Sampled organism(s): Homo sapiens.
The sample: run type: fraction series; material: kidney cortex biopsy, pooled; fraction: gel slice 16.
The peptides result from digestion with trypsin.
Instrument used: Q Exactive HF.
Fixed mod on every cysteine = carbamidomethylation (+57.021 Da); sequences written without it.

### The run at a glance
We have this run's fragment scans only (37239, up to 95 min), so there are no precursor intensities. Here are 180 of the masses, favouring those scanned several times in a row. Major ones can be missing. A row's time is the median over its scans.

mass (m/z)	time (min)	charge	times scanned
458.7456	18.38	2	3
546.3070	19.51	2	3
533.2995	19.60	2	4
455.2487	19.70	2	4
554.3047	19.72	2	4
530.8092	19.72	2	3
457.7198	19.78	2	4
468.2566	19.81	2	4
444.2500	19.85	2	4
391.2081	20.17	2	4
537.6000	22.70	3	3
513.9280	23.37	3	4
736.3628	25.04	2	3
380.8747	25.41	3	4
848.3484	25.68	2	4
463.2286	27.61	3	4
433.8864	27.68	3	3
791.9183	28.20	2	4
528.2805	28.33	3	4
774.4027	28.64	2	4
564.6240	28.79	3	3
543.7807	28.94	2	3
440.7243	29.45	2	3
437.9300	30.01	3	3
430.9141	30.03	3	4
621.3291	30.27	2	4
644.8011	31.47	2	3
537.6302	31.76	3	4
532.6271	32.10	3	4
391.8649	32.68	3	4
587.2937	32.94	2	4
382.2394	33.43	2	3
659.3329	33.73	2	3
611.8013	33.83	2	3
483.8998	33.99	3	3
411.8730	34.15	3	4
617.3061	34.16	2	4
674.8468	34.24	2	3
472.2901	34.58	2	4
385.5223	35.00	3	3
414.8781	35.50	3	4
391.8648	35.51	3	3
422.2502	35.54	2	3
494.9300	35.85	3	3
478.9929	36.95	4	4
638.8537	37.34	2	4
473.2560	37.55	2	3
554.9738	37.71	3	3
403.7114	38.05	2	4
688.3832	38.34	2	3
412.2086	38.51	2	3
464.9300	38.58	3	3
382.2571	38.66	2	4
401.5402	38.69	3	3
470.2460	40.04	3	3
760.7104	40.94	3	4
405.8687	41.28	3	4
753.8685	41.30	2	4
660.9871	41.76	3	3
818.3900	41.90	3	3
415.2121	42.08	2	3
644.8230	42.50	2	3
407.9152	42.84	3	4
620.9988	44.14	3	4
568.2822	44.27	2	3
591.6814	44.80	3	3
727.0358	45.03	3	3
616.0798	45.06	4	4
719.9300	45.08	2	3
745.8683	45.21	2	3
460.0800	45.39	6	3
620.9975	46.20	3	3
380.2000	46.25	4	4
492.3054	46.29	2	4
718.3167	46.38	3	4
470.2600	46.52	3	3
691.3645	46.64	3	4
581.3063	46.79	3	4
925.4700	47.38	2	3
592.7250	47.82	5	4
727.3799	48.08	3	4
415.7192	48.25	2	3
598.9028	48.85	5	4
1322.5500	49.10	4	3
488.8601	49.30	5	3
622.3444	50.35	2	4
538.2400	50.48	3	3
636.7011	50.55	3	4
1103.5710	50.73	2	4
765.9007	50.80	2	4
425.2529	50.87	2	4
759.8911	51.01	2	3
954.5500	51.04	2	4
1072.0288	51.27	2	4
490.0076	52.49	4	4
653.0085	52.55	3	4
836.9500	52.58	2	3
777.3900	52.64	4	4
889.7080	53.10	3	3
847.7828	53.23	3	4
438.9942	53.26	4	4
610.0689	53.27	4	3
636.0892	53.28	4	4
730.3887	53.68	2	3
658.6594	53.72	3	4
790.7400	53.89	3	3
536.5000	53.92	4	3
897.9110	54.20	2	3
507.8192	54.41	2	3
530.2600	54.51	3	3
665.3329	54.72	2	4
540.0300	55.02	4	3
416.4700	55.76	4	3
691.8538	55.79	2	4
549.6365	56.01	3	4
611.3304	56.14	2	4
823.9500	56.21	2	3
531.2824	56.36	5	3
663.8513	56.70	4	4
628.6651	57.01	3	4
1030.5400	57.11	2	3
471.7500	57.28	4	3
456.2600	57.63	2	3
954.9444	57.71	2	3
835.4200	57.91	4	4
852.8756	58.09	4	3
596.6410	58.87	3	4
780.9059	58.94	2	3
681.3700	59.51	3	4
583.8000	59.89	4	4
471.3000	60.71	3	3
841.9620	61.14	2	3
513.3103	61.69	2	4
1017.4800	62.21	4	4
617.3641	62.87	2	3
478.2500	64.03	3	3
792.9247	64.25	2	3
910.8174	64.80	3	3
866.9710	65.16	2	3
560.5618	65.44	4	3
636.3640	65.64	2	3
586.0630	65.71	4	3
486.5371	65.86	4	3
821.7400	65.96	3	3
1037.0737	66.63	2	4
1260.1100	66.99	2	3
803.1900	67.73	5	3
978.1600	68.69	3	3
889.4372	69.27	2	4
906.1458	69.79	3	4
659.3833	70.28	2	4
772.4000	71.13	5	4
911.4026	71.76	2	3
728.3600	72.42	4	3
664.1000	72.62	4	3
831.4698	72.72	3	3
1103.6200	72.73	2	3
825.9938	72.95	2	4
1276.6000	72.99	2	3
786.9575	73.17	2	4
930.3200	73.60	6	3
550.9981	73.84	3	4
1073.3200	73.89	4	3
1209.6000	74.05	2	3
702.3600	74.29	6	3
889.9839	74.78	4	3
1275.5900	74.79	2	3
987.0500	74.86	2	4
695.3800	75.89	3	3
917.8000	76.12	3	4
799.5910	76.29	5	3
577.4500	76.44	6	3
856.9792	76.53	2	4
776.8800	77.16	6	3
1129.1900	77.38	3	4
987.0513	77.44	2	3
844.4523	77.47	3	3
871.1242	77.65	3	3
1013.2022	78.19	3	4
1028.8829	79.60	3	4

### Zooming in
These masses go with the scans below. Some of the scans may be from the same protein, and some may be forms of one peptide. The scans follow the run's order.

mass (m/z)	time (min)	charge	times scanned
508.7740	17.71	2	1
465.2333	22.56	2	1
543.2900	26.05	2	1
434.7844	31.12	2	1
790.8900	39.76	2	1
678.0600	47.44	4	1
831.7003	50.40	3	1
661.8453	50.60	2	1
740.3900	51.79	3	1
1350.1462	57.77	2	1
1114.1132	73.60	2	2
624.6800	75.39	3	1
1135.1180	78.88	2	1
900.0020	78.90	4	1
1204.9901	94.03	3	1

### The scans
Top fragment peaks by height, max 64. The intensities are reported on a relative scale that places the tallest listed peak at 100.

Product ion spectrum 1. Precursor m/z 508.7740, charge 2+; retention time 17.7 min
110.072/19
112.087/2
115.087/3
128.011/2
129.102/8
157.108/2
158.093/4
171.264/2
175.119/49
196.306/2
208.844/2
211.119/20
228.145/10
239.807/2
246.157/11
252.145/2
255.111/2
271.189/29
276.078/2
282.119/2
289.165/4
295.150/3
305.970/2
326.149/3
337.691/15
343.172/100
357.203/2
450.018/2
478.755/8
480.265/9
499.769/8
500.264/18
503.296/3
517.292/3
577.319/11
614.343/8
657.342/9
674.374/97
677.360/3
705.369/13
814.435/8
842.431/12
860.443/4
Candidates:
  ARDPPPAHR, probability 0.99
Protein: Mitochondrial carrier homolog 1 (MTCH1, Q9NZJ7)
What each peak is: 110.072: immonium H, 112.087: immonium R-NH3, 157.108: y(1)-H2O, 158.093: y(1)-NH3, 175.119: y(1), 211.119: b(2)-NH3, 228.145: b(2), 289.165: y(5)++, 295.150: y(2)-NH3, 326.149: b(3)-NH3, 337.691: y(6)++, 343.172: b(3), 480.265: y(4), 499.769: precursor-H2O++, 500.264: precursor-NH3++, 577.319: y(5), 657.342: y(6)-NH3, 674.374: y(6), 705.369: b(7), 814.435: a(8), 842.431: b(8)

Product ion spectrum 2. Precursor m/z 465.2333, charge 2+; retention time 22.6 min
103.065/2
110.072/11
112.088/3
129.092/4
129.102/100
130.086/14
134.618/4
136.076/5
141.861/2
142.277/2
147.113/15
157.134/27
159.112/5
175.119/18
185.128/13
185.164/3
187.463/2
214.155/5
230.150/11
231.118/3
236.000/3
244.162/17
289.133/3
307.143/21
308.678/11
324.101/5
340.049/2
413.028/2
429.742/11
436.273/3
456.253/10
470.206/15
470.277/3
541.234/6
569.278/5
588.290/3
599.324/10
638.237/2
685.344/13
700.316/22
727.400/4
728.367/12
Candidates:
  TKMVYCK, probability 0.99
Protein: Eukaryotic translation initiation factor 3 subunit M (EIF3M, Q7L2H7)
What each peak is: 129.102: y(1)-H2O, 130.086: y(1)-NH3, 136.076: immonium Y, 147.113: y(1), 230.150: b(2), 289.133: y(2)-H2O, 307.143: y(2), 470.206: y(3), 569.278: y(4), 700.316: y(5)

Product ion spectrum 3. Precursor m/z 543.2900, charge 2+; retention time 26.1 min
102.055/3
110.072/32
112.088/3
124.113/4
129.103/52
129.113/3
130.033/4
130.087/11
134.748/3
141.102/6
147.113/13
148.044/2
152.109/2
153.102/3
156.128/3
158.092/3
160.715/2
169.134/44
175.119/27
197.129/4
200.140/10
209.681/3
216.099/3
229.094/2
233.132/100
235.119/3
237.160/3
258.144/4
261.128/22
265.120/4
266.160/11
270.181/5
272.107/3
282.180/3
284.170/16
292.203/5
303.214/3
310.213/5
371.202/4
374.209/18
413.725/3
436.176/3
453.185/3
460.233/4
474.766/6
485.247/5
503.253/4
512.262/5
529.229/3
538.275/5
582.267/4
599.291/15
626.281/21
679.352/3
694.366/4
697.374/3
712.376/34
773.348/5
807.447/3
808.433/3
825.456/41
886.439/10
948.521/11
Candidates:
  M[+15.9949]ILLNNSHK, probability 0.99
Protein: Glycine N-acyltransferase-like protein 1 (GLYATL1, Q969I3)
What each peak is: 110.072: immonium H, 129.103: y(1)-H2O, 130.087: y(1)-NH3, 147.113: y(1), 197.129: b(2)-CH4SO, 229.094: int. NN, 233.132: a(2), 261.128: b(2), 266.160: y(2)-H2O, 284.170: y(2), 310.213: b(3)-CH4SO, 371.202: y(3), 374.209: b(3), 453.185: int. NNSH, 485.247: y(4), 582.267: y(5)-NH3, 599.291: y(5), 694.366: y(6)-H2O, 697.374: b(6)-H2O, 712.376: y(6), 807.447: y(7)-H2O, 808.433: y(7)-NH3, 825.456: y(7)

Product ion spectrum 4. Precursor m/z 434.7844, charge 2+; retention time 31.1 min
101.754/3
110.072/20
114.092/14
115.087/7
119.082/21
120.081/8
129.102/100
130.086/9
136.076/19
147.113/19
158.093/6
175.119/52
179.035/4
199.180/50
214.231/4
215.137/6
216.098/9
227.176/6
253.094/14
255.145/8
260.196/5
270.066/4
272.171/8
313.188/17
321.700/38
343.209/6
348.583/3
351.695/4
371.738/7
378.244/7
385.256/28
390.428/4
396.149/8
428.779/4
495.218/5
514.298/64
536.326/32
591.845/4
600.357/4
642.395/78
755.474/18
Candidates:
  LLKELPR, probability 0.99
Protein: PDZ domain-containing protein GIPC1 (GIPC1, O14908)
What each peak is: 158.093: y(1)-NH3, 175.119: y(1), 199.180: a(2), 227.176: b(2), 255.145: y(2)-NH3, 272.171: y(2), 313.188: y(5)-NH3++, 321.700: y(5)++, 378.244: y(6)++, 385.256: y(3), 514.298: y(4), 642.395: y(5), 755.474: y(6)

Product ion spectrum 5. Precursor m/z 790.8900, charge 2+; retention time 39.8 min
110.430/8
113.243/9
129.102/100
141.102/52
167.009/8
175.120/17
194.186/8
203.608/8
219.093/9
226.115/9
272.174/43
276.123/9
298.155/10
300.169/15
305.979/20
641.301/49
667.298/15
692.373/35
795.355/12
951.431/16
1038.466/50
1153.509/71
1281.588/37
Candidates:
  LWKDSGVQACFNR, probability 0.90
Protein: Guanine nucleotide-binding protein G(i) subunit alpha-1 (GNAI1, P63096)
What each peak is: 175.120: y(1), 272.174: a(2), 300.169: b(2), 641.301: y(11)++, 667.298: y(5), 795.355: y(6), 951.431: y(8), 1038.466: y(9), 1153.509: y(10), 1281.588: y(11)

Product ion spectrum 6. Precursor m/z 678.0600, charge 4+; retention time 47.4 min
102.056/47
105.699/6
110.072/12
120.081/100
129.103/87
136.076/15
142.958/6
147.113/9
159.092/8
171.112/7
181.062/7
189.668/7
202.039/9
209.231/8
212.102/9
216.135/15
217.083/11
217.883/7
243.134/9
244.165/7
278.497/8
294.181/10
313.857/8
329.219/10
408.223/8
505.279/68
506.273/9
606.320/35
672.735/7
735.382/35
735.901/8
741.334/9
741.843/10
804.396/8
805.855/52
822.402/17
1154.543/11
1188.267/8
Candidates:
  SKLGSWAETGHPDDEFESETPNFK via the M+1 peak, probability 0.99
Protein: Glycine N-acyltransferase-like protein 1 (GLYATL1, Q969I3)
What each peak is: 102.056: immonium E, 110.072: immonium H, 120.081: immonium F, 129.103: y(1)-H2O, 147.113: y(1), 159.092: immonium W, 171.112: int. LG, 212.102: int. PN, 216.135: b(2), 217.083: int. ES, 294.181: y(2), 329.219: b(3), 408.223: y(3), 505.279: y(4), 606.320: y(5), 741.334: b(14)++, 804.396: y(7)-H2O, 805.855: b(15)++, 822.402: y(7), 1154.543: b(11)

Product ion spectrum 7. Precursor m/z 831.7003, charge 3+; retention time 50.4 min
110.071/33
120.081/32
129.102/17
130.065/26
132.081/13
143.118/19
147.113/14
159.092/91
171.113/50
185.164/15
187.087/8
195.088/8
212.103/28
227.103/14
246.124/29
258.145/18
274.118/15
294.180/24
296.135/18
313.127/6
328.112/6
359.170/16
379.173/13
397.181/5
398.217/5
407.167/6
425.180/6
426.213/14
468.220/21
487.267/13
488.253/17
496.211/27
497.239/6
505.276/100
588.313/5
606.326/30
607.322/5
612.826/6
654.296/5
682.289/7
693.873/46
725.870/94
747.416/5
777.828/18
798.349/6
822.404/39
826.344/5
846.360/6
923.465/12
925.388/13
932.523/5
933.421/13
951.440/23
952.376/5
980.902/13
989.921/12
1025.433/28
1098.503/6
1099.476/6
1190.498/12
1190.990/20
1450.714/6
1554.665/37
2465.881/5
Candidates:
  LGSWAETGHPDDEFESETPNFK, probability 0.99
Protein: Glycine N-acyltransferase-like protein 1 (GLYATL1, Q969I3)
What each peak is: 110.071: immonium H, 120.081: immonium F, 129.102: y(1)-H2O, 143.118: a(2), 147.113: y(1), 159.092: immonium W, 171.113: b(2), 195.088: int. GH, 212.103: int. PN, 246.124: int. SW-CO, 258.145: b(3), 274.118: int. SW, 294.180: y(2), 296.135: int. TGH, 328.112: int. PDD, 359.170: int. PNF, 407.167: int. GHPD, 425.180: int. ETGH, 426.213: b(4)-H2O, 487.267: y(4)-H2O, 488.253: y(4)-NH3, 505.276: y(4), 588.313: y(5)-H2O, 606.326: y(5), 777.828: y(13)++, 822.404: y(7), 846.360: y(14)++, 925.388: y(16)++, 933.421: y(8)-H2O, 951.440: y(8), 980.902: y(17)-H2O++, 989.921: y(17)++, 1025.433: y(18)++, 1098.503: y(9), 1190.498: y(21)++, 1190.990: y(21)++ 13C, 1554.665: y(13)

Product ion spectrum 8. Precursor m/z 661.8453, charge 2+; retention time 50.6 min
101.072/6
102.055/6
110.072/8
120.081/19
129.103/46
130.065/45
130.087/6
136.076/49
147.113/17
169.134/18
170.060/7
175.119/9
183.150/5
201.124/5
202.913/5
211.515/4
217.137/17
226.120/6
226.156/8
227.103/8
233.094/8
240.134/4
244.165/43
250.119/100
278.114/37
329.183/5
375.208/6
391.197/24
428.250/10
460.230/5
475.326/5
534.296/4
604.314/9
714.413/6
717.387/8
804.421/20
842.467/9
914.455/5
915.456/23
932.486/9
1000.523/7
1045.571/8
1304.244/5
Candidates:
  NYIQSLTQMPK, probability 0.99
Protein: Mitogen-activated protein kinase 14 (MAPK14, Q16539)
What each peak is: 101.072: immonium Q, 129.103: y(1)-H2O, 130.087: y(1)-NH3, 136.076: immonium Y, 147.113: y(1), 201.124: int. SL, 226.156: y(2)-H2O, 244.165: y(2), 250.119: a(2), 278.114: b(2), 329.183: int. IQS, 375.208: y(3), 391.197: b(3), 604.314: y(5), 804.421: y(7), 915.456: y(8)-NH3, 932.486: y(8), 1045.571: y(9)

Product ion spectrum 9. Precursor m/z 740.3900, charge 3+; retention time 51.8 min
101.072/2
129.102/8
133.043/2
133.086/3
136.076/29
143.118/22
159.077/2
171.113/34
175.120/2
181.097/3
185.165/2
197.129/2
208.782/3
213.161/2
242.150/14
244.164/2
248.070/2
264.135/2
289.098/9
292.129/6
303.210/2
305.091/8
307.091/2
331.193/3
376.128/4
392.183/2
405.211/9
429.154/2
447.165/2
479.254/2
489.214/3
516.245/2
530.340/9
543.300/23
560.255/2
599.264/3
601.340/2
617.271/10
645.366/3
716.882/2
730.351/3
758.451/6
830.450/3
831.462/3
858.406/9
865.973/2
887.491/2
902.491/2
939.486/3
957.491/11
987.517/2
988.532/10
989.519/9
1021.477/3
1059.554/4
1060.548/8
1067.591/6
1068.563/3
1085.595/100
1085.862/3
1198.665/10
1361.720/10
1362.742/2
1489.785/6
Candidates:
  VAASCGAIQYIPTELDQVRK, probability 0.99
Protein: Eukaryotic translation initiation factor 3 subunit M (EIF3M, Q7L2H7)
What each peak is: 101.072: immonium Q, 129.102: y(1)-H2O, 133.043: immonium C(cam), 136.076: immonium Y, 143.118: a(2), 159.077: int. AS, 171.113: b(2), 242.150: b(3), 248.070: int. SC, 264.135: int. QY-CO, 289.098: int. CGA, 292.129: int. QY, 303.210: y(2), 305.091: int. SCG, 376.128: int. ASCG, 405.211: int. IQY, 489.214: b(5), 530.340: y(4), 543.300: y(9)++, 599.264: b(7)-H2O, 617.271: b(7), 645.366: y(5), 730.351: b(8), 758.451: y(6), 858.406: b(9), 865.973: y(15)++, 887.491: y(7), 988.532: y(8), 989.519: y(17)++, 1021.477: b(10), 1060.548: y(19)++, 1067.591: y(9)-H2O, 1068.563: y(9)-NH3, 1085.595: y(9), 1198.665: y(10), 1361.720: y(11), 1489.785: y(12)

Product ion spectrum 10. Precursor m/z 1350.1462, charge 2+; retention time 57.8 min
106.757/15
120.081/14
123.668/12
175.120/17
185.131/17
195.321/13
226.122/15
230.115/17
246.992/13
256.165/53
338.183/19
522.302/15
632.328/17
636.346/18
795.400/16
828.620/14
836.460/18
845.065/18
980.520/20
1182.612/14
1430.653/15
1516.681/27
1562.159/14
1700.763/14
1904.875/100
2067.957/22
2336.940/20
Candidates:
  AIAFTQYPQYSCSTTGSSLNAIYR, probability 0.99
Protein: Ferrochelatase, mitochondrial (FECH, P22830)
What each peak is: 120.081: immonium F, 175.120: y(1), 185.131: b(2), 230.115: int. TQ, 256.165: b(3), 338.183: y(2), 522.302: y(4), 632.328: b(6), 636.346: y(5), 795.400: b(7), 836.460: y(7), 980.520: y(9), 1182.612: y(11), 1430.653: b(12), 1516.681: y(14), 1904.875: y(17), 2067.957: y(18)

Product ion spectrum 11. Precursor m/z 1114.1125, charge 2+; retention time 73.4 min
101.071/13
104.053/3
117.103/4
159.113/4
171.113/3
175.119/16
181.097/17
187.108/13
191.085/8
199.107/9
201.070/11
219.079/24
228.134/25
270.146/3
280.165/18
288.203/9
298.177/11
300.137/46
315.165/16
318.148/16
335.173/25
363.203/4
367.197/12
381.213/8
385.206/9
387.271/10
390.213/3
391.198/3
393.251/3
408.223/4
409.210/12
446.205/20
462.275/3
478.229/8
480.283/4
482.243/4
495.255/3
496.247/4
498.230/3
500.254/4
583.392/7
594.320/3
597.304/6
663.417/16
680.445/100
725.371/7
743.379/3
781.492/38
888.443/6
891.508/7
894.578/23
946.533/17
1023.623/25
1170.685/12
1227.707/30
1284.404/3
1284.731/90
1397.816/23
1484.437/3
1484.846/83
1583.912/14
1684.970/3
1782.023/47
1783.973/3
Candidates:
  MSVQPTVSLGGFEITPPVVLR, probability 0.99
Protein: Nucleophosmin (NPM1, P06748)
What each peak is: 101.071: immonium Q, 104.053: immonium M, 159.113: int. SV-CO, 171.113: int. LG, 175.119: y(1), 181.097: int. PT-H2O, 187.108: int. SV, 191.085: a(2), 199.107: int. PT, 201.070: b(2)-H2O, 219.079: b(2), 228.134: int. VQ, 280.165: int. PTV-H2O, 288.203: y(2), 298.177: int. PTV, 300.137: b(3)-H2O, 315.165: int. SVQ, 318.148: b(3), 385.206: int. PTVS, 387.271: y(3), 393.251: int. PPVV, 446.205: b(4), 583.392: y(5), 663.417: y(6)-NH3, 680.445: y(6), 725.371: b(7)-H2O, 743.379: b(7), 781.492: y(7), 891.508: y(17)++, 894.578: y(8), 946.533: y(18)-H2O++, 1023.623: y(9), 1170.685: y(10), 1227.707: y(11), 1284.731: y(12), 1397.816: y(13), 1484.846: y(14), 1583.912: y(15), 1684.970: y(16), 1782.023: y(17)

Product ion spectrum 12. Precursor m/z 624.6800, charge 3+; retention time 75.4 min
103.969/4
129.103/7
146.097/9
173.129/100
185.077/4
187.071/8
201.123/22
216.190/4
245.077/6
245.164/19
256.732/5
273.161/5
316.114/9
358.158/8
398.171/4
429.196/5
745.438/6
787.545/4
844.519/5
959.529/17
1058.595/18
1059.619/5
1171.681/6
Candidates:
  SLADELALVDVLEDKLK via the M+1 peak, probability 0.90
Protein: L-lactate dehydrogenase B chain (LDHB, P07195)
What each peak is: 129.103: y(1)-H2O, 173.129: a(2), 187.071: int. AD, 201.123: b(2), 245.077: int. DE, 358.158: int. DEL, 429.196: int. LADE, 745.438: y(6), 844.519: y(7), 959.529: y(8), 1058.595: y(9), 1171.681: y(10)

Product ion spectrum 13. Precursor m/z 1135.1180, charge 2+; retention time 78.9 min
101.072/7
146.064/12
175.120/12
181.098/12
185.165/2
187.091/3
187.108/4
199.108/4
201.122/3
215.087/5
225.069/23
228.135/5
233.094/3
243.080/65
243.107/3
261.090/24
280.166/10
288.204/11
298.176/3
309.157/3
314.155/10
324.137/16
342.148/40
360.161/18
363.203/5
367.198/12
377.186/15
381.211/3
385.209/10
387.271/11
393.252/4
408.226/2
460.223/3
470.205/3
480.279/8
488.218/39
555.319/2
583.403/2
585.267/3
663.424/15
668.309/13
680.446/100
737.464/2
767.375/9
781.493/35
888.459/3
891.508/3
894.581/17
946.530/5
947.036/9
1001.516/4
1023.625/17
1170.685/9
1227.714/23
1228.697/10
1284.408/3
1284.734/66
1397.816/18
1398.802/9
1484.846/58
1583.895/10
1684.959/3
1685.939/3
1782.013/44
Compared with scan 11, the neutral mass is about 42.01 Da heavier. Recurring here: scan 11's y(11), y(12), y(13), y(14), y(15), y(16), y(17) and y(17)++. Moved by the same mass: scan 11's b(2) to 261.090, b(3) to 360.161, b(4) to 488.218.
Candidates:
  [+26.0157]-M[+15.9949]SVQPTVSLGGFEITPPVVLR, probability 0.90
Protein: Nucleophosmin (NPM1, P06748)
What each peak is: 101.072: immonium Q, 146.064: a(1), 175.120: y(1), 181.098: int. PT-H2O, 187.108: int. SV, 199.108: int. PT, 201.122: int. TV, 228.135: int. VQ, 233.094: a(2), 243.080: b(2)-H2O, 261.090: b(2), 280.166: int. PTV-H2O, 288.204: y(2), 298.176: int. PTV, 342.148: b(3)-H2O, 360.161: b(3), 385.209: int. PTVS, 387.271: y(3), 393.252: int. PPVV, 460.223: a(4), 470.205: b(4)-H2O, 488.218: b(4), 583.403: y(5), 585.267: b(5), 663.424: y(6)-NH3, 668.309: b(6)-H2O, 680.446: y(6), 767.375: b(7)-H2O, 781.493: y(7), 891.508: y(17)++, 894.581: y(8), 946.530: y(18)-H2O++, 947.036: y(18)-NH3++, 1023.625: y(9), 1170.685: y(10), 1227.714: y(11), 1284.734: y(12), 1397.816: y(13), 1484.846: y(14), 1583.895: y(15), 1684.959: y(16), 1782.013: y(17)

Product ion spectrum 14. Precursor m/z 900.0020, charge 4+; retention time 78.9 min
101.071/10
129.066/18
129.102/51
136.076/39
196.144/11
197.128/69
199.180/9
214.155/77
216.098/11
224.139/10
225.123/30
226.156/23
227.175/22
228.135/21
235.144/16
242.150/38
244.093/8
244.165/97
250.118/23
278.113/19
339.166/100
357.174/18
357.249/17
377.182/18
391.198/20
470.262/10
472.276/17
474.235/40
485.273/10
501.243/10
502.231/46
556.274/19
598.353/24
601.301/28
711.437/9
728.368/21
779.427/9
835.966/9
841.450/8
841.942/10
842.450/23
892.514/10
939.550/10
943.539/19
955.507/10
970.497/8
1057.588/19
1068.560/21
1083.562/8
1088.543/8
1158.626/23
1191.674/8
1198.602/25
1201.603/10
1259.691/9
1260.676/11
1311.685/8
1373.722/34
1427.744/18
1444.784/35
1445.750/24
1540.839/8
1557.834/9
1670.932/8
Candidates:
  QLNYVQLEIDIKNEIIILANTTNTELKDLPK, probability 0.90
Protein: Twinfilin-1 (TWF1, Q12792)
What each peak is: 101.071: a(1), 129.102: y(1)-H2O, 136.076: immonium Y, 199.180: int. II-CO, 214.155: a(2), 216.098: int. NT, 224.139: b(2)-H2O, 225.123: b(2)-NH3, 226.156: y(2)-H2O, 227.175: int. II, 228.135: int. LN, 242.150: b(2), 244.093: int. NE, 244.165: y(2), 250.118: int. NY-CO, 278.113: int. NY, 339.166: b(3)-NH3, 357.174: int. NEI, 357.249: y(3), 377.182: int. NYV, 391.198: int. LNY, 470.262: int. VQLE, 472.276: y(4), 485.273: int. IKNE, 501.243: b(4)-H2O, 502.231: b(4)-NH3, 601.301: b(5)-NH3, 728.368: b(6)-H2O, 779.427: y(14)++, 835.966: y(15)++, 841.450: b(7)-H2O, 841.942: b(14)-H2O++, 842.450: b(7)-NH3, 892.514: y(16)++, 943.539: y(8), 955.507: b(16)-NH3++, 970.497: b(8)-H2O, 1057.588: y(9), 1158.626: y(10), 1198.602: b(10)-H2O, 1259.691: y(11), 1311.685: b(11)-H2O, 1373.722: y(12), 1427.744: y(13)-NH3, 1444.784: y(13), 1540.839: y(14)-NH3, 1557.834: y(14), 1670.932: y(15)

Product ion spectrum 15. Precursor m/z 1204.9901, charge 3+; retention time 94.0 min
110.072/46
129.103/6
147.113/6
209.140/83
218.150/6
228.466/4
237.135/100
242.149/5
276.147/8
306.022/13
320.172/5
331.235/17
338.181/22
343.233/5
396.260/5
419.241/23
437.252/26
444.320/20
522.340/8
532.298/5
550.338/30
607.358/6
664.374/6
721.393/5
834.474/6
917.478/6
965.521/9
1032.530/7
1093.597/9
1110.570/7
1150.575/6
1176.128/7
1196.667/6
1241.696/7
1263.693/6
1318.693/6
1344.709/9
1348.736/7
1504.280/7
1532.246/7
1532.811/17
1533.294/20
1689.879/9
Candidates:
  HVTVIGGGLMGAGIAQVAAATGHTVVLVDQTEDILAK, probability 0.99
Protein: Hydroxyacyl-coenzyme A dehydrogenase, mitochondrial (HADH, Q16836)
What each peak is: 110.072: immonium H, 129.103: y(1)-H2O, 147.113: y(1), 209.140: a(2), 218.150: y(2), 237.135: b(2), 242.149: int. AGI, 320.172: b(3)-H2O, 331.235: y(3), 338.181: b(3), 419.241: b(4)-H2O, 437.252: b(4), 444.320: y(4), 522.340: a(5), 550.338: b(5), 607.358: b(6), 664.374: b(7), 721.393: b(8), 834.474: b(9), 965.521: b(10), 1032.530: y(9), 1093.597: b(12), 1176.128: b(26)-H2O++, 1241.696: b(27)++, 1263.693: b(14), 1348.736: b(29)++, 1689.879: b(35)-NH3++

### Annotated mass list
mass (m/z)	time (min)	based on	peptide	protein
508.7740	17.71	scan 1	ARDPPPAHR	MTCH1
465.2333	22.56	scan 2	TKMVYCK	EIF3M
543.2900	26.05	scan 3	M[+15.9949]ILLNNSHK	GLYATL1
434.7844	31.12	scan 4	LLKELPR	GIPC1
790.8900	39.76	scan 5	LWKDSGVQACFNR	GNAI1
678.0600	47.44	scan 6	SKLGSWAETGHPDDEFESETPNFK via the M+1 peak	GLYATL1
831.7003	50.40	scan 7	LGSWAETGHPDDEFESETPNFK	GLYATL1
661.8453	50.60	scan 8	NYIQSLTQMPK	MAPK14
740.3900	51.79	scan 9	VAASCGAIQYIPTELDQVRK	EIF3M
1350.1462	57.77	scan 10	AIAFTQYPQYSCSTTGSSLNAIYR	FECH
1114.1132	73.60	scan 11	MSVQPTVSLGGFEITPPVVLR	NPM1
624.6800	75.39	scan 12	SLADELALVDVLEDKLK via the M+1 peak	LDHB
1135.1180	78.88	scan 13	[+26.0157]-M[+15.9949]SVQPTVSLGGFEITPPVVLR	NPM1
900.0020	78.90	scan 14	QLNYVQLEIDIKNEIIILANTTNTELKDLPK	TWF1
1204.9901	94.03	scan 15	HVTVIGGGLMGAGIAQVAAATGHTVVLVDQTEDILAK	HADH

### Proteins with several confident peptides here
- Scans 2 and 9: 2 peptides of Eukaryotic translation initiation factor 3 subunit M (EIF3M, Q7L2H7). These scans cover residues 130-149 and 318-324 of its 374 residues.
- Scans 3, 6 and 7: 3 peptides of Glycine N-acyltransferase-like protein 1 (GLYATL1, Q969I3). These scans cover residues 1-9 and 147-170 of its 302 residues.